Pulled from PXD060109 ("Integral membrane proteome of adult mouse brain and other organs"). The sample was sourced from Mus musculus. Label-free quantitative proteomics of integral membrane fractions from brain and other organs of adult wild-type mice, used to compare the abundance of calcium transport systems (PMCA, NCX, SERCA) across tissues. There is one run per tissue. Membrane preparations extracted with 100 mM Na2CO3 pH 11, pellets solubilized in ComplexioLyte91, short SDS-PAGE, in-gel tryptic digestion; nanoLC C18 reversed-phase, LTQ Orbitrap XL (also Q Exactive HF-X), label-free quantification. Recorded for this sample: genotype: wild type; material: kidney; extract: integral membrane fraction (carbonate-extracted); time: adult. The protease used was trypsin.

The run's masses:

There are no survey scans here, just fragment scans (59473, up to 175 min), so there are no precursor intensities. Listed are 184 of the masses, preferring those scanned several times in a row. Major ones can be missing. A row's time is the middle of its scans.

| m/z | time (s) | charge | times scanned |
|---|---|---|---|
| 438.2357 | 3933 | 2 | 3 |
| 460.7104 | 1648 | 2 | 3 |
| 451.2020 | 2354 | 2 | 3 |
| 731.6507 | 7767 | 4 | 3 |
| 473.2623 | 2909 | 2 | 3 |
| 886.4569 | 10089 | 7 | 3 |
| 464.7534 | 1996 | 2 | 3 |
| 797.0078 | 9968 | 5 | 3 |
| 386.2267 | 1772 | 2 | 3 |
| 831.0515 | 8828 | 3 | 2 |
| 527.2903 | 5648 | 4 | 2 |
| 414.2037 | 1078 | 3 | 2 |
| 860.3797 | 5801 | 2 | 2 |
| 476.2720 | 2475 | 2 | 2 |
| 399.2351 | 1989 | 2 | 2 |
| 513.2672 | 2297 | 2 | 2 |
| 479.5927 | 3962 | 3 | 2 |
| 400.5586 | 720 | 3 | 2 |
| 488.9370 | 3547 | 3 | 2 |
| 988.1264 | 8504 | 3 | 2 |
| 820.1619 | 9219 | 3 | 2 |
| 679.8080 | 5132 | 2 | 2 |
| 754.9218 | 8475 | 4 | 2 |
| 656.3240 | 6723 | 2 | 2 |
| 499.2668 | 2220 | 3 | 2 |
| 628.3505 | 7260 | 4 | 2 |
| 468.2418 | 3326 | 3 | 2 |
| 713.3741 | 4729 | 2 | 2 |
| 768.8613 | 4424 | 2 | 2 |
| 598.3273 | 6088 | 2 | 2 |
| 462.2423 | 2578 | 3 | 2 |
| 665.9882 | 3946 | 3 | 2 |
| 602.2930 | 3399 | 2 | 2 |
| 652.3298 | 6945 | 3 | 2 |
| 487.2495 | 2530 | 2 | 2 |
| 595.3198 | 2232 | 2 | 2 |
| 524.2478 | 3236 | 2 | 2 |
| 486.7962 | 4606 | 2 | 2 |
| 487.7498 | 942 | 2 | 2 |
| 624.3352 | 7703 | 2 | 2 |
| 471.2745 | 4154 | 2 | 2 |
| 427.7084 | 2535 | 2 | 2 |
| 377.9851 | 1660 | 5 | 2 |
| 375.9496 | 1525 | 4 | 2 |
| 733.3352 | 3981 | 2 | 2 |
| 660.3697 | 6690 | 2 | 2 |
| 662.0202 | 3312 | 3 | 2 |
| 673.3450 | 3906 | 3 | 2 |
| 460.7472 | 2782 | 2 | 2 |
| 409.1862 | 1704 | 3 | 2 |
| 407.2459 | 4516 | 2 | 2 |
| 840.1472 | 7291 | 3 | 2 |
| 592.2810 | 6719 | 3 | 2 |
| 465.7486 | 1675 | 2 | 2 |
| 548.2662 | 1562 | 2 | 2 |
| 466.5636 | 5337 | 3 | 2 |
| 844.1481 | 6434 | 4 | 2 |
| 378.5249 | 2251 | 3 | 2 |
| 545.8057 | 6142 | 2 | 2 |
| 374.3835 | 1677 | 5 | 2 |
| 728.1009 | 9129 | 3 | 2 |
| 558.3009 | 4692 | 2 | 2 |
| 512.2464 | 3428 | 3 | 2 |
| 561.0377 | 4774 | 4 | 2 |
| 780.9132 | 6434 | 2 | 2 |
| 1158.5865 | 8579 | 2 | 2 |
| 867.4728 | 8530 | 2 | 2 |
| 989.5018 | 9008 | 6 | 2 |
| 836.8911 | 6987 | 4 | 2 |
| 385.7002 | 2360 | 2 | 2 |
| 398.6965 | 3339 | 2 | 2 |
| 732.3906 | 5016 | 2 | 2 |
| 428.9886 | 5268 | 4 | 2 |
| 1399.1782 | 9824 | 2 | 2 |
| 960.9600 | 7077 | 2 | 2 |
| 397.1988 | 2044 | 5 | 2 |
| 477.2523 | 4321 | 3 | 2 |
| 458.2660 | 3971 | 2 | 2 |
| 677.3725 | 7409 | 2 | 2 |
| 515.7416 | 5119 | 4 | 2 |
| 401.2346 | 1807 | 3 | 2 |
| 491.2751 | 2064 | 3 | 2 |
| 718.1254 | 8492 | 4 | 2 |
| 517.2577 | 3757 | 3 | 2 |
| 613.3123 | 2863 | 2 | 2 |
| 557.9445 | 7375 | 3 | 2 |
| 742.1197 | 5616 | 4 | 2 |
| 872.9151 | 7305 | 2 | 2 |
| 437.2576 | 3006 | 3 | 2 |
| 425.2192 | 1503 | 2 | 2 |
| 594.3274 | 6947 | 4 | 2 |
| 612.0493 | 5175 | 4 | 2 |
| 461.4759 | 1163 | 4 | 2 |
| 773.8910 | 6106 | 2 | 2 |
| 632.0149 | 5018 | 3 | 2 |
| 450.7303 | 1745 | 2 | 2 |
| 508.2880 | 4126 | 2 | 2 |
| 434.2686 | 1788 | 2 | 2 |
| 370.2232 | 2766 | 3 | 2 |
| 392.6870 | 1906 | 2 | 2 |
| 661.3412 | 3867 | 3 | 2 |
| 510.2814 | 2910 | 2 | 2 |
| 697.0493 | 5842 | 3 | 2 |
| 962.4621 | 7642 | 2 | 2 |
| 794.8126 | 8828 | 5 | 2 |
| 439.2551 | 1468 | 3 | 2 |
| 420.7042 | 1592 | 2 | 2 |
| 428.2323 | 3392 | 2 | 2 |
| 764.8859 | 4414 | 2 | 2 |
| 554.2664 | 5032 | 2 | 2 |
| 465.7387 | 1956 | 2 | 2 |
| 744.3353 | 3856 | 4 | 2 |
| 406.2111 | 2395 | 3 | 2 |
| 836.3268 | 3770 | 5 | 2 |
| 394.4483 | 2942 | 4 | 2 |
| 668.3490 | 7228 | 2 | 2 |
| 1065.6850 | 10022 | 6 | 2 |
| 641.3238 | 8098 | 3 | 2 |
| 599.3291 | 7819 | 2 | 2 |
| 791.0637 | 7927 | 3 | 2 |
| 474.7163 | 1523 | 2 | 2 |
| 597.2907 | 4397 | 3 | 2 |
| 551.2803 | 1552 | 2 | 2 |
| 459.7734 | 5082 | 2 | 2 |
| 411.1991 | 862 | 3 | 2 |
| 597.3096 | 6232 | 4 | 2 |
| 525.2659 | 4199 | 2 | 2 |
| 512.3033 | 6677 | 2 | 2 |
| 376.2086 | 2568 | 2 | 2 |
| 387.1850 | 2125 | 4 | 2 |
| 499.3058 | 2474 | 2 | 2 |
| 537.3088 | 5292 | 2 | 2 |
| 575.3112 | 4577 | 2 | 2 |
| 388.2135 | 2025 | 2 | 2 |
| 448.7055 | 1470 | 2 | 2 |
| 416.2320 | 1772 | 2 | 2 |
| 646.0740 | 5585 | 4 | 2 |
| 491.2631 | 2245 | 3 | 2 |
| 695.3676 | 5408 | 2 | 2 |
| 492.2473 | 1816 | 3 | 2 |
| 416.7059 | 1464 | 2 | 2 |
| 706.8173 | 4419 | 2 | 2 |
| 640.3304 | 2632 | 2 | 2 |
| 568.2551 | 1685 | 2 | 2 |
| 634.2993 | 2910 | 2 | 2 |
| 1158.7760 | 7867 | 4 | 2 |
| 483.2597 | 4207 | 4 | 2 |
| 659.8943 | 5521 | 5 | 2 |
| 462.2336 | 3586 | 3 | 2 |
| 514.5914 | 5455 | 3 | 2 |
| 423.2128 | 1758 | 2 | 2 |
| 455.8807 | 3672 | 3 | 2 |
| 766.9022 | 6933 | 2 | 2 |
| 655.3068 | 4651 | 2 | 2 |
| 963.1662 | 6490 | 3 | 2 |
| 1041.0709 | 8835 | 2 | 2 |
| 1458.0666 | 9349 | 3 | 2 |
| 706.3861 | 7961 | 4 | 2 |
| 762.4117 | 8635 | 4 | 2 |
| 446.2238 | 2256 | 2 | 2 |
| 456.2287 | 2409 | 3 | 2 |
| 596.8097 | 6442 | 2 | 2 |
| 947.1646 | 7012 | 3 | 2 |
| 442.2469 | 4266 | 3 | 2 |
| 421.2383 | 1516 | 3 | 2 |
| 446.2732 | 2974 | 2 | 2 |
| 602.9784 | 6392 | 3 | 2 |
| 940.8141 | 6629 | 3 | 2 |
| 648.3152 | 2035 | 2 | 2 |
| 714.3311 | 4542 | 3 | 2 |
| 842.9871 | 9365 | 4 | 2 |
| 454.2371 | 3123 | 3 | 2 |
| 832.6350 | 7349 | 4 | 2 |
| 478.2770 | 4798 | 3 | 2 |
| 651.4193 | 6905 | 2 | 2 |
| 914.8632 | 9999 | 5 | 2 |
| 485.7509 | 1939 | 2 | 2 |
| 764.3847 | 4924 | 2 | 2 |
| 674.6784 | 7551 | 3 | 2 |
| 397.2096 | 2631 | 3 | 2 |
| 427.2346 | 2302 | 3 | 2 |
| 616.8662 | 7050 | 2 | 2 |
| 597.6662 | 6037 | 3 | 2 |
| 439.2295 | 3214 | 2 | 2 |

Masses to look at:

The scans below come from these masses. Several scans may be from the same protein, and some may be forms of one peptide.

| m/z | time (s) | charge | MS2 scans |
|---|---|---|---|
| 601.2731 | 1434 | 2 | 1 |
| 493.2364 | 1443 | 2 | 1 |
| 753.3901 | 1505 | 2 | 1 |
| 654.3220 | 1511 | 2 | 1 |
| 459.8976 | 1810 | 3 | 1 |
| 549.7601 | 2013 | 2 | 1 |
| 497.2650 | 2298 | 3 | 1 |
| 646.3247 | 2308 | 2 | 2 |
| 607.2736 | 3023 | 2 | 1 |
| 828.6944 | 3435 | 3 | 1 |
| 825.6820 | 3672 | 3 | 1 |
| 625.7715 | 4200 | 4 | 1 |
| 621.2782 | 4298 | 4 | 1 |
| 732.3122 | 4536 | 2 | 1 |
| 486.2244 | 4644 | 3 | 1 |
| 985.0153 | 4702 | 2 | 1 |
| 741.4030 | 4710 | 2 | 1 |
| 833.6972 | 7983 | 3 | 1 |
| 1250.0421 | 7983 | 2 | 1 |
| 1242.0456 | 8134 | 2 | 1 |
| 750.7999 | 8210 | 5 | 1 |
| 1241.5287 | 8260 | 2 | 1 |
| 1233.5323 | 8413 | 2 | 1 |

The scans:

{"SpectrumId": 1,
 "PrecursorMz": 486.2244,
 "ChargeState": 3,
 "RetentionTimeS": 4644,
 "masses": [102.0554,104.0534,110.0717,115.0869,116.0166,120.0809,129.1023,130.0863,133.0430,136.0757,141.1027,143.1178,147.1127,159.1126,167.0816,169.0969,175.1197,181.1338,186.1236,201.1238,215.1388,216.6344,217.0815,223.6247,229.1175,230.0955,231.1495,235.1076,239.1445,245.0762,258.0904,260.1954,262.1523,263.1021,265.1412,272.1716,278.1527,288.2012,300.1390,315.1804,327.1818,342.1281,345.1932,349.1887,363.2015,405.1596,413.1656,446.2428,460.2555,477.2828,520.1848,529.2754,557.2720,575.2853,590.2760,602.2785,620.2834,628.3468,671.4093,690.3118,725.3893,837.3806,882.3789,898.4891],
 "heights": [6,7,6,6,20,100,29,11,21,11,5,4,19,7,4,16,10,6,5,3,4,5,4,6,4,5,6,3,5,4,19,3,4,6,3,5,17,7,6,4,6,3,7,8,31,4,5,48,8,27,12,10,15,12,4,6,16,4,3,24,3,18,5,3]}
Peptide candidates: {"KSFPC(cam)FDEPAMK": "almost certain, 99%"}
Annotation:
ion	m/z
y1	147.1127
y2	278.1527
y3	349.1887
y4	446.2428
y4^2	223.6247
y5	575.2853
y6	690.3118
y7	837.3806
b3	363.2015
b4	460.2555
b5	620.2834
b7	882.3789
y1-18	129.1023
y1-17	130.0863
y5-18	557.2720
b3-18	345.1932
b5-18	602.2785
internal PA-28	141.1027
internal PA	169.0969
internal DE-28	217.0815
internal PC(cam)-28	230.0955
internal SF	235.1076
internal DE	245.0762
internal PC(cam)	258.0904
internal FD	263.1021
internal PAM	300.1390
internal DEP	342.1281
internal FPC(cam)	405.1596
internal DEPA	413.1656
internal PC(cam)FD	520.1848
Imm-E	102.0554
Imm-M	104.0534
Imm-F	120.0809
Imm-C(cam)	133.0430

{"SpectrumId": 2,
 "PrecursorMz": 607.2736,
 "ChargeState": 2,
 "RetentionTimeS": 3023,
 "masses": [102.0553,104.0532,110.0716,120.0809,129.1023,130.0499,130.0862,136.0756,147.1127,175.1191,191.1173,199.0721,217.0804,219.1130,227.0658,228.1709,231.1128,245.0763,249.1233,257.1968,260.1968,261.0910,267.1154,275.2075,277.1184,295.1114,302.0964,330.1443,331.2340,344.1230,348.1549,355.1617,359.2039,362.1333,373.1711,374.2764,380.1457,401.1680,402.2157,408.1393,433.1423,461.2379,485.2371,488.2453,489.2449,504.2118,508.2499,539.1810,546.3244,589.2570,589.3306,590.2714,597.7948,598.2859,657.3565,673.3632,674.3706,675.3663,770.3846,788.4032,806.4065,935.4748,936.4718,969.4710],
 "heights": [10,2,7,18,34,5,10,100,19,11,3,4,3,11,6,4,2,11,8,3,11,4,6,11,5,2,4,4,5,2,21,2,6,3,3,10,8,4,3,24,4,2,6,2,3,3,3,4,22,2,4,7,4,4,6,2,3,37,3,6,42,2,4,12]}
Peptide candidates: {"(fo)-SEYMEGDVKK": "highly likely, 90%"}
Annotation:
ion	m/z
y1	147.1127
y2	275.2075
y3	374.2764
y5	546.3244
y6	675.3663
y7	806.4065
y8	969.4710
y8^2	485.2371
b2	245.0763
b3	408.1393
b4	539.1810
y1-18	129.1023
y1-17	130.0862
y2-18	257.1968
y6-18	657.3565
y7-18	788.4032
b2-18	227.0658
a2	217.0804
a3	380.1457
internal VK	228.1709
internal ME	261.0910
internal YM-28	267.1154
internal YM	295.1114
internal EGD	302.0964
internal EGDV	401.1680
Imm-E	102.0553
Imm-M	104.0532
Imm-Y	136.0756

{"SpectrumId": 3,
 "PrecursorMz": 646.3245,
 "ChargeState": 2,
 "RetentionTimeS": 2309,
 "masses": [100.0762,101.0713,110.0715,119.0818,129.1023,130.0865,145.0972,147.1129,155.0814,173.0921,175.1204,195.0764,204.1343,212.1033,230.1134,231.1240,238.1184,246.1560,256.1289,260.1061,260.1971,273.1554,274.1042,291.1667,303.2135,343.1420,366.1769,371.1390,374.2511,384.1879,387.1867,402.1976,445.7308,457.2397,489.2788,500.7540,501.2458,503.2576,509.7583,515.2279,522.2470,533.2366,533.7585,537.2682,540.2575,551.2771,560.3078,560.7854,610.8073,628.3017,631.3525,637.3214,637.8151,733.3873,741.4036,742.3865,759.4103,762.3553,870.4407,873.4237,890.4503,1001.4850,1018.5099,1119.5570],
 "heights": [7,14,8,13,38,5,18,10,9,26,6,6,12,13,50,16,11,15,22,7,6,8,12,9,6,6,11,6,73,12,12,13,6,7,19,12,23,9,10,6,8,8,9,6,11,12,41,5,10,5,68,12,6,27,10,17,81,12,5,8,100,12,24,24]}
Peptide candidates: {"ATTQMQAADARK": "almost certain, 99%"}
Annotation:
ion	m/z
y1	147.1129
y2	303.2135
y3	374.2511
y4	489.2788
y6	631.3525
y7	759.4103
y8	890.4503
y8^2	445.7308
y9	1018.5099
y9^2	509.7583
y10	1119.5570
y11^2	610.8073
b2	173.0921
b4	402.1976
b5	533.2366
y1-18	129.1023
y1-17	130.0865
y7-18	741.4036
y7-17	742.3865
y8-17	873.4237
y9-17	1001.4850
y9-18^2	500.7540
y9-17^2	501.2458
y10-18^2	551.2771
b2-18	155.0814
b3-18	256.1289
b4-18	384.1879
b5-18	515.2279
a2	145.0972
prec-18^2	637.3214
prec-17^2	637.8151
internal TQ-18	212.1033
internal TQ	230.1134
internal QM	260.1061
Imm-Q	101.0713

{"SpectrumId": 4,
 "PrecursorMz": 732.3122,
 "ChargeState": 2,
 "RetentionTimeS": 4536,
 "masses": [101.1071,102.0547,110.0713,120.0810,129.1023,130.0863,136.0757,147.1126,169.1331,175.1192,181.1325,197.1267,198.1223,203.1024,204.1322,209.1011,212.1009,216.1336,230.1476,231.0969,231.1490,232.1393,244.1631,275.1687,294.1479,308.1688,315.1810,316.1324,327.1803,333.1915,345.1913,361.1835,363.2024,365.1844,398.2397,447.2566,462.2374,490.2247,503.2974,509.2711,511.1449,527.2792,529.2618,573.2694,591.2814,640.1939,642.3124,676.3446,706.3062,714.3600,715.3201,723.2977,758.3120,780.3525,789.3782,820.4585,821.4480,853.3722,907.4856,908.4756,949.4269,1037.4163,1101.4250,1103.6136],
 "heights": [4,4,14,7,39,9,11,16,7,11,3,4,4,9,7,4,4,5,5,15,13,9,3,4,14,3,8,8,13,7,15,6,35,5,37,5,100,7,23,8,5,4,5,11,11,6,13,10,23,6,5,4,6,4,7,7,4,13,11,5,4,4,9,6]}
Peptide candidates: {"KSFPC(triox)FDEPAM(ox)K": "highly likely, 85%"}
Annotation:
ion	m/z
y1	147.1126
y2	294.1479
y3	365.1844
y4	462.2374
y5	591.2814
y6	706.3062
y7	853.3722
y9	1101.4250
b2	216.1336
b3	363.2024
b6	758.3120
y1-18	129.1023
y1-17	130.0863
y2-64	230.1476
y4-64	398.2397
y5-64	527.2792
y5-18	573.2694
y6-64	642.3124
y7-64	789.3782
y9-64	1037.4163
b2-18	198.1223
b3-18	345.1913
a1	101.1071
internal PAM(ox)	316.1324
internal PC(triox)FD	511.1449
internal PC(triox)FDE	640.1939
Imm-E	102.0547
Imm-F	120.0810

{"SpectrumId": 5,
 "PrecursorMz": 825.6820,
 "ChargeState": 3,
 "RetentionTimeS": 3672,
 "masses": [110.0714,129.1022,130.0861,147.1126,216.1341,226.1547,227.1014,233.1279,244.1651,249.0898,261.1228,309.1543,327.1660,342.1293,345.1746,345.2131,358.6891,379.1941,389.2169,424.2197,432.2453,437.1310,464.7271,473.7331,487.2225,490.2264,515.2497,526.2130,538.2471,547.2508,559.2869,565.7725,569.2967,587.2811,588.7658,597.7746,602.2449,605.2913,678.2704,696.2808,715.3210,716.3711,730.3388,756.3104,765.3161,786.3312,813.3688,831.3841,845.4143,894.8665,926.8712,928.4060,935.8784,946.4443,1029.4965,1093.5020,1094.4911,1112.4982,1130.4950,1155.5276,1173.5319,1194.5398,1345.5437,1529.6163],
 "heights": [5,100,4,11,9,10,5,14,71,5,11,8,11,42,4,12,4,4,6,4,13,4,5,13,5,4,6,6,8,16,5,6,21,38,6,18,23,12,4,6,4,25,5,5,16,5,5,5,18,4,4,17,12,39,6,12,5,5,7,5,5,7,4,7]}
Peptide candidates: {"ESKPYPEDPSC(triox)TM(ox)TEFHSTPK": "highly likely, 90%"}
Annotation:
ion	m/z
y1	147.1126
y2	244.1651
y3	345.2131
y4	432.2453
y5	569.2967
y6	716.3711
y6^2	358.6891
y7	845.4143
y8^2	473.7331
y9	1093.5020
y9^2	547.2508
y10	1194.5398
y10^2	597.7746
y11	1345.5437
y13	1529.6163
y13^2	765.3161
y16^2	935.8784
b3	345.1746
b5	605.2913
b7	831.3841
b10	1130.4950
y1-18	129.1022
y1-17	130.0861
y2-18	226.1547
y8-18^2	464.7271
y9-64	1029.4965
y9-64^2	515.2497
y9-18^2	538.2471
y10-64^2	565.7725
y10-18^2	588.7658
y13-18^2	756.3104
y16-18^2	926.8712
b3-18	327.1660
b4-18	424.2197
b5-18	587.2811
b7-18	813.3688
b8-18	928.4060
b10-18	1112.4982
internal SK	216.1341
internal PE	227.1014
internal PY-28	233.1279
internal TM(ox)	249.0898
internal PY	261.1228
internal PED	342.1293
internal KPY	389.2169
internal PSC(triox)T	437.1310
internal PEDPS	526.2130
internal PYPED	602.2449
Imm-H	110.0714

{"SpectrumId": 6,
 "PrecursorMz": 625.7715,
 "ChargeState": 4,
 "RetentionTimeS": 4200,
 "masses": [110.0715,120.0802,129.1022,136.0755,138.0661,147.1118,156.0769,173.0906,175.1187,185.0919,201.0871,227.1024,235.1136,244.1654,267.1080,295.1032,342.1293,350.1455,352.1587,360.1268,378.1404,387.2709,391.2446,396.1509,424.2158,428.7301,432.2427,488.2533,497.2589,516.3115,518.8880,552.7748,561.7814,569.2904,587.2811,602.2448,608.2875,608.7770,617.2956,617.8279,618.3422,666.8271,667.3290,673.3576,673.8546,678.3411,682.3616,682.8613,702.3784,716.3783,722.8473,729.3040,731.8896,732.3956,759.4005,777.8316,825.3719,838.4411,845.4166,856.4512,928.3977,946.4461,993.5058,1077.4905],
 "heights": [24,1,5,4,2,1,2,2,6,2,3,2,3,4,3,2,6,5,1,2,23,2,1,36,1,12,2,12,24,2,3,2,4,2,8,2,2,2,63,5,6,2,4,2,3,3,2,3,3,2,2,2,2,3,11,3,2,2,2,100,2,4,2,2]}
Peptide candidates: {"ESKPYPEDPSC(cam)TM(diox)TEFHSTPK": "less likely, 35%"}
Annotation:
ion	m/z
y1	147.1118
y2	244.1654
y4	432.2427
y6	716.3783
y7	845.4166
y8	946.4461
y12^2	729.3040
y13^2	777.8316
y13^3	518.8880
b3^2	173.0906
y1-18	129.1022
b4-18	424.2158
b5-18	587.2811
b8-18	928.3977
Imm-H	110.0715
Imm-F	120.0802
Imm-Y	136.0755

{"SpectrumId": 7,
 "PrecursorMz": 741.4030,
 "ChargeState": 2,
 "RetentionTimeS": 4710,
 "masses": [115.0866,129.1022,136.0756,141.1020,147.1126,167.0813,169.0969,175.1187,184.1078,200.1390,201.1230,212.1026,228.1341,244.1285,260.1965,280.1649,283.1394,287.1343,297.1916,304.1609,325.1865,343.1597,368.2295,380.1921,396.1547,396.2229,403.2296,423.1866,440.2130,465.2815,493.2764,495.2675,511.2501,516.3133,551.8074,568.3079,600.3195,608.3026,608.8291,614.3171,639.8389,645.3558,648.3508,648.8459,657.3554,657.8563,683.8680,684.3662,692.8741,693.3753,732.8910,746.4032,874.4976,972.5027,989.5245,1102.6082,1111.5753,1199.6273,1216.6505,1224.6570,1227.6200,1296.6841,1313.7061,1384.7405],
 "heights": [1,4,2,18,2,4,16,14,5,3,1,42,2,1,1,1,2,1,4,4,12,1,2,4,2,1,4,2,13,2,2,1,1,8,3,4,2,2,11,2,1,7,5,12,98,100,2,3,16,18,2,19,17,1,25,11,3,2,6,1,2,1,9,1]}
Peptide candidates: {"PAPNIDKTELVER": "almost certain, 99%"}
Annotation:
ion	m/z
y1	175.1187
y2	304.1609
y3	403.2296
y4	516.3133
y5	645.3558
y6	746.4032
y7	874.4976
y8	989.5245
y8^2	495.2675
y9	1102.6082
y9^2	551.8074
y10	1216.6505
y10^2	608.8291
y11	1313.7061
y11^2	657.3554
y12	1384.7405
y12^2	692.8741
b2	169.0969
b4	380.1921
b5	493.2764
b6	608.3026
y2-17	287.1343
y8-17	972.5027
y10-17	1199.6273
y10-17^2	600.3195
y11-17	1296.6841
y11-18^2	648.3508
y11-17^2	648.8459
y12-18^2	683.8680
y12-17^2	684.3662
a2	141.1020
a5	465.2815
prec-17^2	732.8910
internal PN-28	184.1078
internal NI-28	200.1390
internal PN	212.1026
internal NI	228.1341
internal DK	244.1285
internal APN	283.1394
internal PNI	325.1865
internal NID	343.1597
internal APNI	396.2229
internal PNID	440.2130
internal PNIDK	568.3079
y11^2+i	657.8563
y12^2+i	693.3753

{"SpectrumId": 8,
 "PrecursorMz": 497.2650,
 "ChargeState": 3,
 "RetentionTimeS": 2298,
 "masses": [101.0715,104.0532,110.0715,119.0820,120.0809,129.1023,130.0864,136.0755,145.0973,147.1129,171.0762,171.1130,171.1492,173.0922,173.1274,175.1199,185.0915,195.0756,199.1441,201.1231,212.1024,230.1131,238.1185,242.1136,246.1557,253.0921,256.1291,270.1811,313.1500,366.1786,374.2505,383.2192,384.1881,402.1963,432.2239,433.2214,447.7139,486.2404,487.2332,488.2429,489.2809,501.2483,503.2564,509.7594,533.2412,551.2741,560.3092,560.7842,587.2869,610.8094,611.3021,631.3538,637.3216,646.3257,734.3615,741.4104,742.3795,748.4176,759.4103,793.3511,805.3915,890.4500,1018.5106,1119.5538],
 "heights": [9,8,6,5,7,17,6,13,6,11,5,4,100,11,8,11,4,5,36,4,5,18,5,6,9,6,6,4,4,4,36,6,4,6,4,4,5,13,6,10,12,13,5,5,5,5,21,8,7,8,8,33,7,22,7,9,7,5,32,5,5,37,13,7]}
Against scan 3, this peptide measures about 198.14 Da heavier. Shared peaks include that scan's y4, y6, y7, y8, y9, y9^2, y10 and y11^2.
Peptide candidates: {"VVATTQMQAADARK": "almost certain, 99%"}
Annotation:
ion	m/z
y1	147.1129
y3	374.2505
y4	489.2809
y5	560.3092
y6	631.3538
y7	759.4103
y8	890.4500
y9	1018.5106
y9^2	509.7594
y10	1119.5538
y11^2	610.8094
y12^2	646.3257
b2	199.1441
b3	270.1811
y1-18	129.1023
y1-17	130.0864
y7-17	742.3795
y9-17^2	501.2483
y10-18^2	551.2741
y12-18^2	637.3216
a2	171.1492
internal AT-28	145.0973
internal VA	171.1130
internal AT	173.0922
internal TQ-18	212.1024
internal TQ	230.1131
internal ATTQ	402.1963
Imm-Q	101.0715
Imm-M	104.0532

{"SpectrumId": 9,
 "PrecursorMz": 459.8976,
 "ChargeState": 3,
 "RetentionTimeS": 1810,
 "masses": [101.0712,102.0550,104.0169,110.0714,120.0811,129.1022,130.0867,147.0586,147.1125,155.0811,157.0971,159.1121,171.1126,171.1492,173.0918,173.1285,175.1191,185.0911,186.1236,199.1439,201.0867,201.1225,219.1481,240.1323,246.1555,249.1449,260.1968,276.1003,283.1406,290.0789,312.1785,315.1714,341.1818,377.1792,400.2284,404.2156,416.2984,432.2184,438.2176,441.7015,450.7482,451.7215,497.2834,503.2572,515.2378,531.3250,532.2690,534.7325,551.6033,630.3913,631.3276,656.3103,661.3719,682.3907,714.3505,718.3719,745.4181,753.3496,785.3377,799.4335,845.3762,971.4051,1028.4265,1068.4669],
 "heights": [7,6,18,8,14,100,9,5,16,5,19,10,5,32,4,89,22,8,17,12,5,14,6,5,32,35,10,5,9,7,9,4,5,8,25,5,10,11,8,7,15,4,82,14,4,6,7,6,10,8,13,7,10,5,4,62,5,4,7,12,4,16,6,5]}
Peptide candidates: {"VVATTQM(ox)QAADAR": "highly likely, 90%"}
Annotation:
ion	m/z
y1	175.1191
y2	246.1555
y4	432.2184
y5	503.2572
b2	199.1439
y7-64	714.3505
a2	171.1492
Imm-Q	101.0712

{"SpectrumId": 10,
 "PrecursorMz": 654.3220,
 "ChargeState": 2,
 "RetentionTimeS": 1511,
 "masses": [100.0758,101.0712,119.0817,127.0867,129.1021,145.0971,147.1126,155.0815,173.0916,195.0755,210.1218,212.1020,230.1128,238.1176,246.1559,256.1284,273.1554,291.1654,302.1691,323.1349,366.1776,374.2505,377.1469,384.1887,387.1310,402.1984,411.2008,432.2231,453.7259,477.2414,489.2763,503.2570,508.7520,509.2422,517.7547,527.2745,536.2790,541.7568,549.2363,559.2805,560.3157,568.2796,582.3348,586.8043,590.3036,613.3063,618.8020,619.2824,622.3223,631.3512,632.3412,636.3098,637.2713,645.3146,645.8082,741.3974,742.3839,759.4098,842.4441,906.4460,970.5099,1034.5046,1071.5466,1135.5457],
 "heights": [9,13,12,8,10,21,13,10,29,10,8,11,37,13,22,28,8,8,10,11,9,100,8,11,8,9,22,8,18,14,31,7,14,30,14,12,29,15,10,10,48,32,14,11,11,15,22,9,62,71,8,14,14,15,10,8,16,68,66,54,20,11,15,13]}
Against scan 3, this peptide measures about 16.00 Da heavier. The peaks in common include that scan's b2, b4, y1, y3, y4, y6 and y7. Moved by the same mass, divided by the ion's charge: scan 3's b5 to 549.2363, y8 to 906.4460, y8^2 to 453.7259, y9 to 1034.5046, y9^2 to 517.7547.
Peptide candidates: {"ATTQM(ox)QAADARK": "almost certain, 99%"}
Annotation:
ion	m/z
y1	147.1126
y3	374.2505
y4	489.2763
y5	560.3157
y6	631.3512
y7	759.4098
y8	906.4460
y8^2	453.7259
y9	1034.5046
y9^2	517.7547
y10	1135.5457
y10^2	568.2796
y11^2	618.8020
b2	173.0916
b4	402.1984
b5	549.2363
y1-18	129.1021
y7-18	741.3974
y7-17	742.3839
y8-64	842.4441
y9-64	970.5099
y9-18^2	508.7520
y9-17^2	509.2422
y10-64	1071.5466
y10-64^2	536.2790
y11-64^2	586.8043
b2-18	155.0815
b3-18	256.1284
b4-18	384.1887
a2	145.0971
prec-64^2	622.3223
prec-18^2	645.3146
prec-17^2	645.8082
internal TQ-18	212.1020
internal TQ	230.1128
internal TQM(ox)	377.1469
Imm-Q	101.0712

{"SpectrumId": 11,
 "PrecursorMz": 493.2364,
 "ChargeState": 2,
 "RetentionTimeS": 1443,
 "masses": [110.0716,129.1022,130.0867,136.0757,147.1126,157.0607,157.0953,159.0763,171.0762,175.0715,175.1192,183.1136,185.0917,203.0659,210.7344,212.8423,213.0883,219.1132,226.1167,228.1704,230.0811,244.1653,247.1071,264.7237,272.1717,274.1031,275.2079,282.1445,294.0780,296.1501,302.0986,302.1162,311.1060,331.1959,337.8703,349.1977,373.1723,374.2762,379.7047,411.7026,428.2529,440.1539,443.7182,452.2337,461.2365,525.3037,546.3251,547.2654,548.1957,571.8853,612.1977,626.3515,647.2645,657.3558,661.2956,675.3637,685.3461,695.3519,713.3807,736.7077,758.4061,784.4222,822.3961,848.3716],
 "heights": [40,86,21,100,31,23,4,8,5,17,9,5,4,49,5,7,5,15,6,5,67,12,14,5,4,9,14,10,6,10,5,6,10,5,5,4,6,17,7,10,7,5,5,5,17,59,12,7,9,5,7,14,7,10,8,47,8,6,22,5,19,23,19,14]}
Against scan 2, this peptide measures about 228.07 Da lighter. Recurring here: that scan's y1, y2, y3, y5 and y6. Shifted by that mass: that scan's b4 to 311.1060 (b2 here).
Peptide candidates: {"YM(ox)EGDVKK": "almost certain, 99%"}
Annotation:
ion	m/z
y1	147.1126
y2	275.2079
y3	374.2762
y5	546.3251
y6	675.3637
y7	822.3961
y7^2	411.7026
b2	311.1060
b5	612.1977
y1-18	129.1022
y1-17	130.0867
y6-18	657.3558
y7-64	758.4061
y7-64^2	379.7047
b2-64	247.1071
b5-64	548.1957
b6-64	647.2645
prec-64^2	461.2365
internal EGD	302.0986
Imm-Y	136.0757

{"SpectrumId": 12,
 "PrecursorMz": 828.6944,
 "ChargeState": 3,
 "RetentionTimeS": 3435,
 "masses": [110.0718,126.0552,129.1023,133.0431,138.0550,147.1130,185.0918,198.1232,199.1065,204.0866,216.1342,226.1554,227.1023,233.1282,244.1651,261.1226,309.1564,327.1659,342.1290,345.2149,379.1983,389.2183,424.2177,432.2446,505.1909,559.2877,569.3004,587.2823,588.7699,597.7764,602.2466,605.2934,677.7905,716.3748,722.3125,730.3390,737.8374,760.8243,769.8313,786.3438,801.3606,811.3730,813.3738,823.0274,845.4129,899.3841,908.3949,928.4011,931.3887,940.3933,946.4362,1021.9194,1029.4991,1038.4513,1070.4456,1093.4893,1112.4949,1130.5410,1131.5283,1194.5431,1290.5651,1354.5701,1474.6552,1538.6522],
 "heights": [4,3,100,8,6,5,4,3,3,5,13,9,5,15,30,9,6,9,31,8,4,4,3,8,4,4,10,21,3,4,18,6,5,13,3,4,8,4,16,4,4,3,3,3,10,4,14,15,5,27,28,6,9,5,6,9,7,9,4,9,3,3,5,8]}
Compared with scan 5, this peptide measures about 9.04 Da heavier. The peaks in common include scan 5's y3, y4, y5, y6, y7, y9, y10 and y10^2. Shifted by that mass, divided by the ion's charge: that scan's y11 to 1354.5701, y13 to 1538.6522, y13^2 to 769.8313, y16^2 to 940.3933.
Peptide candidates: {"ESKPYPEDPSC(cam)TM(ox)TEFHSTPK": "almost certain, 99%"}
Annotation:
ion	m/z
y1	147.1130
y2	244.1651
y3	345.2149
y4	432.2446
y5	569.3004
y6	716.3748
y7	845.4129
y9	1093.4893
y10	1194.5431
y10^2	597.7764
y11	1354.5701
y11^2	677.7905
y13	1538.6522
y13^2	769.8313
y16^2	940.3933
y17^2	1021.9194
b5	605.2934
b18^2	1070.4456
y1-18	129.1023
y2-18	226.1554
y9-64	1029.4991
y10-64	1130.5410
y10-18^2	588.7699
y13-64	1474.6552
y13-64^2	737.8374
y13-18^2	760.8243
y16-64^2	908.3949
y16-18^2	931.3887
b3-18	327.1659
b4-18	424.2177
b5-18	587.2823
b7-18	813.3738
b8-18	928.4011
b10-18	1112.4949
prec-17^3	823.0274
internal PS	185.0918
internal SK-18	198.1232
internal TP	199.1065
internal SK	216.1342
internal PE	227.1023
internal PY-28	233.1282
internal PY	261.1226
internal PED	342.1290
internal KPY	389.2183
internal YPED	505.1909
internal PYPED	602.2466
Imm-H	110.0718
Imm-C(cam)	133.0431

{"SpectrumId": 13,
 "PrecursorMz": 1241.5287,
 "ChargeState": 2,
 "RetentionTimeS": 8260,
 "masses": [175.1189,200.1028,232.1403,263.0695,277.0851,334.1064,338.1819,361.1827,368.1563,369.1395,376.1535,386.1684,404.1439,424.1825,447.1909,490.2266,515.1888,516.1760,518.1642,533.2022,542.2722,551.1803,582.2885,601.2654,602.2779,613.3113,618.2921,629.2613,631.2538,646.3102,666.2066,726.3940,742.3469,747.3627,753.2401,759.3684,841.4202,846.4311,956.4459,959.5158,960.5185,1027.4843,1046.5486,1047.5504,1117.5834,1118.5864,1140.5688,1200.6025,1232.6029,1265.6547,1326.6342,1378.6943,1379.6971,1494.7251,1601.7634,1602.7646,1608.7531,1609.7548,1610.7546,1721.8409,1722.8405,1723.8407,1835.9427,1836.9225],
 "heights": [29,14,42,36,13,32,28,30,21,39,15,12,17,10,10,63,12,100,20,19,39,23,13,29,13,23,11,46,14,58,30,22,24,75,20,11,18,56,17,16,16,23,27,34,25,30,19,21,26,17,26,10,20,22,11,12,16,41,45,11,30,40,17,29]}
Peptide candidates: {"(pyro)-QYEM(ox)DSQFQGELADDLAGFYR": "almost certain, 99%"}
Annotation:
ion	m/z
y1	175.1189
y2	338.1819
y4	542.2722
y5	613.3113
y6	726.3940
y7	841.4202
y8	956.4459
y9	1027.4843
y10	1140.5688
y12	1326.6342
y14	1601.7634
b3	404.1439
b4	551.1803
b5	666.2066
b6	753.2401
a3	376.1535
y14+i	1602.7646
Probable co-eluting peptide: QAADM(ox)ILLDDNFASIVTGVEEGR [z=2] - b2 200.1028, y2 232.1403, y3 361.1827, b4 386.1684, y4 490.2266, b5 533.2022, y7 747.3627, b7 759.3684, y8 846.4311, y9 959.5158, y10 1046.5486, y11 1117.5834, y13 1378.6943, y15 1608.7531, y16 1721.8409

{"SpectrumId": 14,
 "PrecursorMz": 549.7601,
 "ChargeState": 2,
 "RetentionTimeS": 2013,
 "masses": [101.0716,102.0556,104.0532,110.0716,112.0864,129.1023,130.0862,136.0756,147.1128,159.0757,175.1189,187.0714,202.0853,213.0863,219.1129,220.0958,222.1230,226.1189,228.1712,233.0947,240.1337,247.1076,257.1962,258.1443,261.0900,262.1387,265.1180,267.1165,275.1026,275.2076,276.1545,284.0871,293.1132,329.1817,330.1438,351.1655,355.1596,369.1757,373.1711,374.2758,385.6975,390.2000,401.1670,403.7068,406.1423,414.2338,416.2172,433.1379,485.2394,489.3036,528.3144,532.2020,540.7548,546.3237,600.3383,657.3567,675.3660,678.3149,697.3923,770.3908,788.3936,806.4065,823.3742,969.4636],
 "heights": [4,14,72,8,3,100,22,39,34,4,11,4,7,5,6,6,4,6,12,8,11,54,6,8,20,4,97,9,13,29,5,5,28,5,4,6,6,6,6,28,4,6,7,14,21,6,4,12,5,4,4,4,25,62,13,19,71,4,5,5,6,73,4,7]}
Compared with scan 11, the neutral mass is about 113.05 Da heavier. Shared peaks include that scan's y1, y2, y3, y5 and y6.
Peptide candidates: {"EYMEGDVKK": "almost certain, 99%"}
Annotation:
ion	m/z
y1	147.1128
y2	275.2076
y3	374.2758
y4	489.3036
y5	546.3237
y6	675.3660
y7	806.4065
y7^2	403.7068
y8	969.4636
y8^2	485.2394
b2	293.1132
y1-18	129.1023
y1-17	130.0862
y2-18	257.1962
y5-18	528.3144
y6-18	657.3567
y6-18^2	329.1817
y7-18	788.3936
b2-18	275.1026
b3-18	406.1423
a1	102.0556
a2	265.1180
prec-18^2	540.7548
internal EG-28	159.0757
internal EG	187.0714
internal VK	228.1712
internal ME-28	233.0947
internal ME	261.0900
internal EGDV	401.1670
internal MEGD	433.1379
Imm-M	104.0532
Imm-Y	136.0756

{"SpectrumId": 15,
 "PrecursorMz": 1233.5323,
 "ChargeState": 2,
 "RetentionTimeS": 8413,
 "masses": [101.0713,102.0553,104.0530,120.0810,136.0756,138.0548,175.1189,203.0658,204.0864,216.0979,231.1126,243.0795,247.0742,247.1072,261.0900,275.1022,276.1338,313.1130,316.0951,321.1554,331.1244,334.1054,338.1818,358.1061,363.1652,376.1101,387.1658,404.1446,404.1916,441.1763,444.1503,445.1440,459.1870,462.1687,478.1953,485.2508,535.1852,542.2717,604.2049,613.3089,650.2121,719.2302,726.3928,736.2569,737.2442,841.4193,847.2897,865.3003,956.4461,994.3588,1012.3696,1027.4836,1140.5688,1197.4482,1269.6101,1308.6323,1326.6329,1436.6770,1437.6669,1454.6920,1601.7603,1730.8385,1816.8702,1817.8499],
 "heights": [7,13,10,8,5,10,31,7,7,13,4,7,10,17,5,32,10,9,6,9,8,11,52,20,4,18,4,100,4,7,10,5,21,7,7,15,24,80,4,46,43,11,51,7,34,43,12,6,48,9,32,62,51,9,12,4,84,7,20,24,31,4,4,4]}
Against scan 13, this peptide measures about 15.99 Da lighter. The peaks in common include scan 13's y5, y6, y7, y8, y9, y10, y12 and y14. Moved by the same mass: scan 13's b4 to 535.1852, b5 to 650.2121, b6 to 737.2442.
Peptide candidates: {"(pyro)-QYEMDSQFQGELADDLAGFYR": "almost certain, 99%"}
Annotation:
ion	m/z
y1	175.1189
y2	338.1818
y3	485.2508
y4	542.2717
y5	613.3089
y6	726.3928
y7	841.4193
y8	956.4461
y9	1027.4836
y10	1140.5688
y11	1269.6101
y12	1326.6329
y13	1454.6920
y14	1601.7603
b2	275.1022
b3	404.1446
b4	535.1852
b5	650.2121
b6	737.2442
b7	865.3003
b8	1012.3696
b10	1197.4482
y2-17	321.1554
y12-18	1308.6323
y13-18	1436.6770
y13-17	1437.6669
b6-18	719.2302
b7-18	847.2897
b8-18	994.3588
a2	247.1072
internal DS	203.0658
internal SQ	216.0979
internal EM-18	243.0795
internal MD	247.0742
internal EM	261.0900
internal QF	276.1338
internal DSQ-18	313.1130
internal MDS-18	316.0951
internal DSQ	331.1244
internal MDS	334.1054
internal SQF	363.1652
internal QFQ	404.1916
internal MDSQ	462.1687
internal DSQF	478.1953
Imm-Q	101.0713
Imm-E	102.0553
Imm-M	104.0530
Imm-F	120.0810
Imm-Y	136.0756

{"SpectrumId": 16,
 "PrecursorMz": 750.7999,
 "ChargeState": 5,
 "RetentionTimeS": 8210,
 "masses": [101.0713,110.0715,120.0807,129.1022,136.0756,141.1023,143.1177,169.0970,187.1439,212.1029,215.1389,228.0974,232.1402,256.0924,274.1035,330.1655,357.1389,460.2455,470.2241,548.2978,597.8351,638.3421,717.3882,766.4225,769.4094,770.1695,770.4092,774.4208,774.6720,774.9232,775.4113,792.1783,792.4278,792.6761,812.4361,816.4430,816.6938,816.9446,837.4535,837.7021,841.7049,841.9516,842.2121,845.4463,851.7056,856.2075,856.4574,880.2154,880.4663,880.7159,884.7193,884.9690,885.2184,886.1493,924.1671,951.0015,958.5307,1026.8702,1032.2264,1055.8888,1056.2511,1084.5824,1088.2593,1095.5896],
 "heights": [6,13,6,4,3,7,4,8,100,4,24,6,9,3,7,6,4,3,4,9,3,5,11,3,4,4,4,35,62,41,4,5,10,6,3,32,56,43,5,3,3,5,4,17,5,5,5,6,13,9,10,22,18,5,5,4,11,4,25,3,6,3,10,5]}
Peptide candidates: {"TLDGTPAPNIDKTELVERTEYLVVHLQGSLVEGR": "highly likely, 90%"}
Annotation:
ion	m/z
y2	232.1402
y7	717.3882
y8	845.4463
y9	958.5307
y10	1095.5896
y10^2	548.2978
y11^2	597.8351
y20^3	766.4225
y24^3	924.1671
y27^3	1032.2264
y29^3	1088.2593
b2	215.1389
b3	330.1655
b5-18	470.2241
a2	187.1439
internal DGT-18	256.0924
internal DGT	274.1035
Imm-Q	101.0713
Imm-H	110.0715
Imm-Y	136.0756

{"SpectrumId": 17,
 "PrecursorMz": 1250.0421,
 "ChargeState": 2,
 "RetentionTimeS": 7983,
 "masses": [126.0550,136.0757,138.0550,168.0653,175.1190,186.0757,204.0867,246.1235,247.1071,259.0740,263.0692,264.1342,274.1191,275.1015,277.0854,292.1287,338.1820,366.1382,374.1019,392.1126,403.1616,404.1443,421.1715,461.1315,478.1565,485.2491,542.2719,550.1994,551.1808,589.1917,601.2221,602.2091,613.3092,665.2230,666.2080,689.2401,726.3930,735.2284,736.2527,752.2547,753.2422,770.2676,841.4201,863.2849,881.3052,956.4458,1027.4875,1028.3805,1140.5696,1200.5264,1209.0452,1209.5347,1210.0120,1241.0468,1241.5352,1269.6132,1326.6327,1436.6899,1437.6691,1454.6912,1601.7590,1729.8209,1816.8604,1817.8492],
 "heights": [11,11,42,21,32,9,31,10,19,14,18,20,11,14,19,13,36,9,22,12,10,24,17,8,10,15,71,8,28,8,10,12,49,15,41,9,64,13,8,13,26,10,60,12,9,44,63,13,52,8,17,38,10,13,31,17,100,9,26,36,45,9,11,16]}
Compared with scan 13, this peptide measures about 17.03 Da heavier. The peaks in common include that scan's y5, y6, y7, y8, y9, y10, y12 and y14. Moved by the same mass: scan 13's b3 to 421.1715, b6 to 770.2676.
Peptide candidates: {"QYEM(ox)DSQFQGELADDLAGFYR": "almost certain, 99%"}
Annotation:
ion	m/z
y1	175.1190
y2	338.1820
y3	485.2491
y4	542.2719
y5	613.3092
y6	726.3930
y7	841.4201
y8	956.4458
y9	1027.4875
y10	1140.5696
y11	1269.6132
y12	1326.6327
y13	1454.6912
y14	1601.7590
y15	1729.8209
y16	1816.8604
b2	292.1287
b3	421.1715
b6	770.2676
y13-18	1436.6899
y13-17	1437.6691
b2-18	274.1191
b2-17	275.1015
b3-18	403.1616
b3-17	404.1443
b4-18	550.1994
b4-17	551.1808
b5-18	665.2230
b5-17	666.2080
b6-18	752.2547
b6-17	753.2422
b7-17	881.3052
a2	264.1342
prec-18^2	1241.0468
prec-17^2	1241.5352
internal EM(ox)-18	259.0740
internal M(ox)D	263.0692
internal EM(ox)	277.0854
internal EM(ox)D-18	374.1019
internal EM(ox)D	392.1126
internal M(ox)DSQ	478.1565
Imm-Y	136.0757
y16+i	1817.8492

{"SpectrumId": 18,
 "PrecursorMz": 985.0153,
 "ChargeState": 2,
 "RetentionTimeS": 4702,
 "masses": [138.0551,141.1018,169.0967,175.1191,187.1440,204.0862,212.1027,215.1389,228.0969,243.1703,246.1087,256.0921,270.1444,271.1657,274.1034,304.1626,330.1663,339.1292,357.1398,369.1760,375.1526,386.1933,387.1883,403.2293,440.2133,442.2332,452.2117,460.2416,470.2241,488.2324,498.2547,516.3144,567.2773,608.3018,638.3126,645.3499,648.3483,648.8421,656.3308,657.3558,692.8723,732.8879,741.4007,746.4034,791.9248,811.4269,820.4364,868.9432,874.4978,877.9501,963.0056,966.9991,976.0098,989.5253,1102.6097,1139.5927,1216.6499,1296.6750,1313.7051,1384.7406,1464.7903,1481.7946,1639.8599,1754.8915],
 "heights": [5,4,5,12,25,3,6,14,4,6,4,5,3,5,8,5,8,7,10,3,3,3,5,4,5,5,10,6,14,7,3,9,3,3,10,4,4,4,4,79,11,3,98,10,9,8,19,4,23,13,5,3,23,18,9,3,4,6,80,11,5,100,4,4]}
Relative to scan 7, this peptide measures about 487.22 Da heavier. Shared peaks include scan 7's y7, y8, y9, y10, y11, y11^2, y12 and y12^2. Moved by the same mass: that scan's b2 to 656.3308 (b7 here).
Peptide candidates: {"TLDGTPAPNIDKTELVER": "almost certain, 99%"}
Annotation:
ion	m/z
y1	175.1191
y2	304.1626
y3	403.2293
y4	516.3144
y5	645.3499
y6	746.4034
y7	874.4978
y8	989.5253
y9	1102.6097
y10	1216.6499
y11	1313.7051
y11^2	657.3558
y12	1384.7406
y12^2	692.8723
y13	1481.7946
y13^2	741.4007
y14^2	791.9248
y15	1639.8599
y15^2	820.4364
y16	1754.8915
y16^2	877.9501
b2	215.1389
b3	330.1663
b4	387.1883
b5	488.2324
b7	656.3308
y11-17	1296.6750
y11-18^2	648.3483
y11-17^2	648.8421
y13-17^2	732.8879
y15-18^2	811.4269
y16-18^2	868.9432
b4-18	369.1760
b5-18	470.2241
b6-18	567.2773
b7-18	638.3126
a2	187.1440
a5	460.2416
prec-18^2	976.0098
internal PA-28	141.1018
internal PA	169.0967
internal PN	212.1027
internal DGT-18	256.0921
internal TPA	270.1444
internal DGT	274.1034
internal PNID	440.2133
internal PAPNID	608.3018

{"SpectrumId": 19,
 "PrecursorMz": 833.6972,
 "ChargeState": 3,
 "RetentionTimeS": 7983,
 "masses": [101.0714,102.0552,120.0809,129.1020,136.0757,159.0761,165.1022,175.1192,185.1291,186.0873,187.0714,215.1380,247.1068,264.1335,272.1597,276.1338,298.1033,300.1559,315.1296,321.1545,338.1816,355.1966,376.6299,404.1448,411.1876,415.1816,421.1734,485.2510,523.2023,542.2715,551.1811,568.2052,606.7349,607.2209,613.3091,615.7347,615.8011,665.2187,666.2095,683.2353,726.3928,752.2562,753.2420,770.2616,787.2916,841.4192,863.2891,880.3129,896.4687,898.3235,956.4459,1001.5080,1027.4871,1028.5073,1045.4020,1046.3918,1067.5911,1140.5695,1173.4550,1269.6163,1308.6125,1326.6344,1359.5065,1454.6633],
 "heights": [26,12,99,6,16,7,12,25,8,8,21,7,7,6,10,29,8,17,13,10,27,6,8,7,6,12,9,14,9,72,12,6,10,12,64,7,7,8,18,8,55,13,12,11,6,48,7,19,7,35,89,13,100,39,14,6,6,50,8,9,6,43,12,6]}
The same neutral mass as scan 17, in a different charge state and at about the same time. Shared peaks include that scan's y5, y6, y7, y8, y9, y10, y11 and y12.
Peptide candidates: {"QYEM(ox)DSQFQGELADDLAGFYR": "almost certain, 99%"}
Annotation:
ion	m/z
y1	175.1192
y2	338.1816
y3	485.2510
y4	542.2715
y5	613.3091
y6	726.3928
y7	841.4192
y8	956.4459
y9	1027.4871
y10	1140.5695
y11	1269.6163
y12	1326.6344
b3	421.1734
b4	568.2052
b5	683.2353
b6	770.2616
b7	898.3235
b8	1045.4020
b9	1173.4550
b11	1359.5065
y2-17	321.1545
y12-18	1308.6125
b3-17	404.1448
b4-17	551.1811
b5-18	665.2187
b5-17	666.2095
b6-18	752.2562
b6-17	753.2420
b7-18	880.3129
a1	101.0714
a2	264.1335
internal GE-28	159.0761
internal LA	185.1291
internal QG	186.0873
internal GE	187.0714
internal QF	276.1338
internal GEL	300.1559
internal QGE	315.1296
internal LADD	415.1816
Imm-E	102.0552
Imm-F	120.0809
Imm-Y	136.0757

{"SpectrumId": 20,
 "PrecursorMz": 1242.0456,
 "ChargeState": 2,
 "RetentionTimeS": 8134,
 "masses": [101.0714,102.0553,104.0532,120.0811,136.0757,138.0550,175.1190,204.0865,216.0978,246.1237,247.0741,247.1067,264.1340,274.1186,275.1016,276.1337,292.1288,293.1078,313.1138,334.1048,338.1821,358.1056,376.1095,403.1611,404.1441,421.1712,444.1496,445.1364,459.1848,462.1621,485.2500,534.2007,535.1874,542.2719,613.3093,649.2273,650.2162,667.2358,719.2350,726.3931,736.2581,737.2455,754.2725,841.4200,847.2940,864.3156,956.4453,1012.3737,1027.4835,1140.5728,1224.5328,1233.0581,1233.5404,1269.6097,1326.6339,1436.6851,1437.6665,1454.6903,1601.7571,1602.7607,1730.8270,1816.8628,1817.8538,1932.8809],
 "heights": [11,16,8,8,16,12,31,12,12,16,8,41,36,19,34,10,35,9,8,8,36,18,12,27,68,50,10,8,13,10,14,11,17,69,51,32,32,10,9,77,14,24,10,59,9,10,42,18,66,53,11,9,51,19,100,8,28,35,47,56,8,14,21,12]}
Compared with scan 17, this peptide measures about 15.99 Da lighter. The peaks in common include scan 17's y8, y9, y10, y11, y12, y13, y14 and y16. Moved by the same mass: scan 17's b6 to 754.2725.
Peptide candidates: {"QYEMDSQFQGELADDLAGFYR": "almost certain, 99%"}
Annotation:
ion	m/z
y1	175.1190
y2	338.1821
y3	485.2500
y4	542.2719
y5	613.3093
y6	726.3931
y7	841.4200
y8	956.4453
y9	1027.4835
y10	1140.5728
y11	1269.6097
y12	1326.6339
y13	1454.6903
y14	1601.7571
y16	1816.8628
b2	292.1288
b3	421.1712
b5	667.2358
b6	754.2725
y13-18	1436.6851
y13-17	1437.6665
b2-18	274.1186
b2-17	275.1016
b3-18	403.1611
b3-17	404.1441
b4-18	534.2007
b4-17	535.1874
b5-18	649.2273
b5-17	650.2162
b6-18	736.2581
b6-17	737.2455
b7-18	864.3156
b8-17	1012.3737
a1	101.0714
a2	264.1340
prec-17^2	1233.5404
internal SQ	216.0978
internal MD	247.0741
internal QF	276.1337
internal MDS	334.1048
internal MDSQ	462.1621
Imm-E	102.0553
Imm-M	104.0532
Imm-F	120.0811
Imm-Y	136.0757
y14+i	1602.7607
y16+i	1817.8538

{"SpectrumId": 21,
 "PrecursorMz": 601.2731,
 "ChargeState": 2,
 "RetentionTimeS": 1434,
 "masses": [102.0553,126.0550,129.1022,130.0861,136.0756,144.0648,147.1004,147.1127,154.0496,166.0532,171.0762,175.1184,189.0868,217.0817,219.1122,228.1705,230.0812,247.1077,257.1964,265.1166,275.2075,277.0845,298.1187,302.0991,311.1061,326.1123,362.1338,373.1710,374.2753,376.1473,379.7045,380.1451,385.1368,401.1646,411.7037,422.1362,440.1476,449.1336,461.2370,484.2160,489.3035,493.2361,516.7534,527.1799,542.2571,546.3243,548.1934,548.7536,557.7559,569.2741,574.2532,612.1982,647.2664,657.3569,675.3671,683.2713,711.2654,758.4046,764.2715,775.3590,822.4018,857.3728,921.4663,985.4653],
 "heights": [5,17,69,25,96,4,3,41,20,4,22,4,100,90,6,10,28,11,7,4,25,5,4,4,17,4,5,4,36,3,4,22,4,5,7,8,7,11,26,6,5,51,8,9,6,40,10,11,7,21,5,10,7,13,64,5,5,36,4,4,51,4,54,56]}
Relative to scan 11, this peptide measures about 216.07 Da heavier. The peaks in common include that scan's y1, y2, y3, y5, y6, y7 and y7^2. Shifted by that mass: that scan's b2 to 527.1799 (b4 here).
Peptide candidates: {"SEYM(ox)EGDVKK": "almost certain, 99%"}
Annotation:
ion	m/z
y1	147.1127
y2	275.2075
y3	374.2753
y4	489.3035
y5	546.3243
y6	675.3671
y7	822.4018
y7^2	411.7037
y8	985.4653
y8^2	493.2361
y9^2	557.7559
b2	217.0817
b3	380.1451
b4	527.1799
y1-18	129.1022
y1-17	130.0861
y2-18	257.1964
y6-18	657.3569
y7-64	758.4046
y7-64^2	379.7045
y8-64	921.4663
y8-64^2	461.2370
y9-18^2	548.7536
b3-18	362.1338
b7-64	764.2715
a2	189.0868
prec-64^2	569.2741
internal VK	228.1705
internal M(ox)E	277.0845
internal EGD	302.0991
internal YM(ox)	311.1061
internal EGDV	401.1646
internal EYM(ox)-18	422.1362
internal EYM(ox)	440.1476
internal M(ox)EGD	449.1336
Imm-E	102.0553
Imm-Y	136.0756

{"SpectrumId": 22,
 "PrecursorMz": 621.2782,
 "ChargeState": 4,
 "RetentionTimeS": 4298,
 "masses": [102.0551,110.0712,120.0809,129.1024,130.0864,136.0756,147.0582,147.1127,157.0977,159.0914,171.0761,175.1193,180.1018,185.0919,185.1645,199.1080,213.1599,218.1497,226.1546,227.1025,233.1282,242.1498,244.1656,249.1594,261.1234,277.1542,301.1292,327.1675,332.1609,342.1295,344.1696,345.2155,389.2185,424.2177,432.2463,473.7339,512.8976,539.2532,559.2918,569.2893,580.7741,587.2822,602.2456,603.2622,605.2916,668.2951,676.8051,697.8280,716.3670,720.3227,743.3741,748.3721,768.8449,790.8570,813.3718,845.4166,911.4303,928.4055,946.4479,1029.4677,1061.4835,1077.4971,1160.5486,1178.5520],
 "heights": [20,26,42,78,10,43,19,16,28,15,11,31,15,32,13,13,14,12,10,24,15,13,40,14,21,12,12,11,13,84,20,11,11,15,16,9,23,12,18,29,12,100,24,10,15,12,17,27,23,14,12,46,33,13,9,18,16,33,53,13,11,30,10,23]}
Relative to scan 12, the neutral mass is about 1.98 Da lighter. Shared peaks include scan 12's b5, y1, y2, y3, y4, y6 and y7. Moved by the same mass, divided by the ion's charge: that scan's y11^2 to 676.8051, y13^2 to 768.8449.
Peptide candidates: {"ESKPYPEDPSC(pam)TMTEFHSTPK": "highly likely, 90%"}
Annotation:
ion	m/z
y1	147.1127
y2	244.1656
y3	345.2155
y4	432.2463
y6	716.3670
y7	845.4166
y8	946.4479
y8^2	473.7339
y9	1077.4971
y9^2	539.2532
y10	1178.5520
y11^2	676.8051
y12^2	720.3227
y13^2	768.8449
y13^3	512.8976
b5	605.2916
y1-18	129.1024
y1-17	130.0864
y2-18	226.1546
y10-18	1160.5486
y10-18^2	580.7741
y11-17^2	668.2951
b3-18	327.1675
b4-18	424.2177
b5-18	587.2822
b7-18	813.3718
b8-18	928.4055
a1	102.0551
internal PS-28	157.0977
internal PS	185.0919
internal TP	199.1080
internal PE	227.1025
internal PY-28	233.1282
internal PY	261.1234
internal PED	342.1295
internal KPY	389.2185
internal PYPED	602.2456
Imm-H	110.0712
Imm-F	120.0809
Imm-Y	136.0756

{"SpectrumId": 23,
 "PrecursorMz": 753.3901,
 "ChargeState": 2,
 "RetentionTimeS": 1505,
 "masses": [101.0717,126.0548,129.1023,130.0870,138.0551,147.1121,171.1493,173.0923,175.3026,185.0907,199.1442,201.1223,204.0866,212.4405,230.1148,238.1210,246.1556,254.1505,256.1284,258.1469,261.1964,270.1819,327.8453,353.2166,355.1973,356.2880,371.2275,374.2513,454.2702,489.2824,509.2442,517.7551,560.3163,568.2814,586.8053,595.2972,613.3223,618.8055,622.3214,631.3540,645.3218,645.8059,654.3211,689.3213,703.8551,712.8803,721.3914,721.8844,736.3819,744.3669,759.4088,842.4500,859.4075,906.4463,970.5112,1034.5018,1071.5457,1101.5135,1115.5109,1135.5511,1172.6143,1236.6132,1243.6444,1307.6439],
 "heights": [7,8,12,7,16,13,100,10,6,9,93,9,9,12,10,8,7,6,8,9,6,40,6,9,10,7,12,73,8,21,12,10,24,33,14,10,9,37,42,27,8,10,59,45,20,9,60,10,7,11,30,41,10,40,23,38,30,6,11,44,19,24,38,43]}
Against scan 8, this peptide measures about 15.99 Da heavier. The peaks in common include scan 8's b2, b3, y1, y3, y4, y5, y6 and y7. Shifted by that mass, divided by the ion's charge: scan 8's y8 to 906.4463, y9 to 1034.5018, y9^2 to 517.7551, y10 to 1135.5511, y11^2 to 618.8055.
Peptide candidates: {"VVATTQM(ox)QAADARK": "almost certain, 99%"}
Annotation:
ion	m/z
y1	147.1121
y3	374.2513
y4	489.2824
y5	560.3163
y6	631.3540
y7	759.4088
y8	906.4463
y9	1034.5018
y9^2	517.7551
y10	1135.5511
y10^2	568.2814
y11	1236.6132
y11^2	618.8055
y12	1307.6439
y12^2	654.3211
y13^2	703.8551
b2	199.1442
b3	270.1819
b4	371.2275
y1-18	129.1023
y1-17	130.0870
y8-64	842.4500
y9-64	970.5112
y9-17^2	509.2442
y11-64^2	586.8053
y12-64	1243.6444
y12-64^2	622.3214
y12-18^2	645.3218
y12-17^2	645.8059
b4-18	353.2166
b5-18	454.2702
b11-17	1115.5109
a2	171.1493
prec-64^2	721.3914
internal AT	173.0923
internal TQ	230.1148
Imm-Q	101.0717

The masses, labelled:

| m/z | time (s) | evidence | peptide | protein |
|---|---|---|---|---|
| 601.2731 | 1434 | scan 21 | SEYM(ox)EGDVKK | Anpep |
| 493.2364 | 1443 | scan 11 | YM(ox)EGDVKK | Anpep |
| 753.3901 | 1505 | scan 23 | VVATTQM(ox)QAADARK | Anpep |
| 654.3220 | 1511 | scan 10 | ATTQM(ox)QAADARK | Anpep |
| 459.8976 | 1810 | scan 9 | VVATTQM(ox)QAADAR | Anpep |
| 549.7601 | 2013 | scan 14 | EYMEGDVKK | Anpep |
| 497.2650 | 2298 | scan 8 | VVATTQMQAADARK | Anpep |
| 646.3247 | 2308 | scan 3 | ATTQMQAADARK | Anpep |
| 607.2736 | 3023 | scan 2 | (fo)-SEYMEGDVKK | Anpep |
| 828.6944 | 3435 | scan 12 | ESKPYPEDPSC(cam)TM(ox)TEFHSTPK | Anpep |
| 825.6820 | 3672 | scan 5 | ESKPYPEDPSC(triox)TM(ox)TEFHSTPK | Anpep |
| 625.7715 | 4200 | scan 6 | ESKPYPEDPSC(cam)TM(diox)TEFHSTPK (only a guess) | Anpep, if the peptide is right |
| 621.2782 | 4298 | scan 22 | ESKPYPEDPSC(pam)TMTEFHSTPK | Anpep |
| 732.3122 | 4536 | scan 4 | KSFPC(triox)FDEPAM(ox)K | Anpep |
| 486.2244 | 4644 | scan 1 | KSFPC(cam)FDEPAMK | Anpep |
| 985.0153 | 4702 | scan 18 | TLDGTPAPNIDKTELVER | Anpep |
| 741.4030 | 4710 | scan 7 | PAPNIDKTELVER | Anpep |
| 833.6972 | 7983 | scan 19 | QYEM(ox)DSQFQGELADDLAGFYR | Anpep |
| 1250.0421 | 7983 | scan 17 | QYEM(ox)DSQFQGELADDLAGFYR | Anpep |
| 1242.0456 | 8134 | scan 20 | QYEMDSQFQGELADDLAGFYR | Anpep |
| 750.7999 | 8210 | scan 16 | TLDGTPAPNIDKTELVERTEYLVVHLQGSLVEGR | Anpep |
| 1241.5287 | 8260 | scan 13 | (pyro)-QYEM(ox)DSQFQGELADDLAGFYR | Anpep |
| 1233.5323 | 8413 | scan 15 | (pyro)-QYEMDSQFQGELADDLAGFYR | Anpep |

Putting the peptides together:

- Scans 1, 2, 3, 4, 5, 7, 8, 9, 10, 11, 12, 13, 14, 15, 16, 17, 18, 19, 20, 21, 22 and 23: 12 peptides of Aminopeptidase N (Anpep, P97449). These scans cover residues 141-230 and 253-273 of its 966 residues. Scan 6 may belong here too.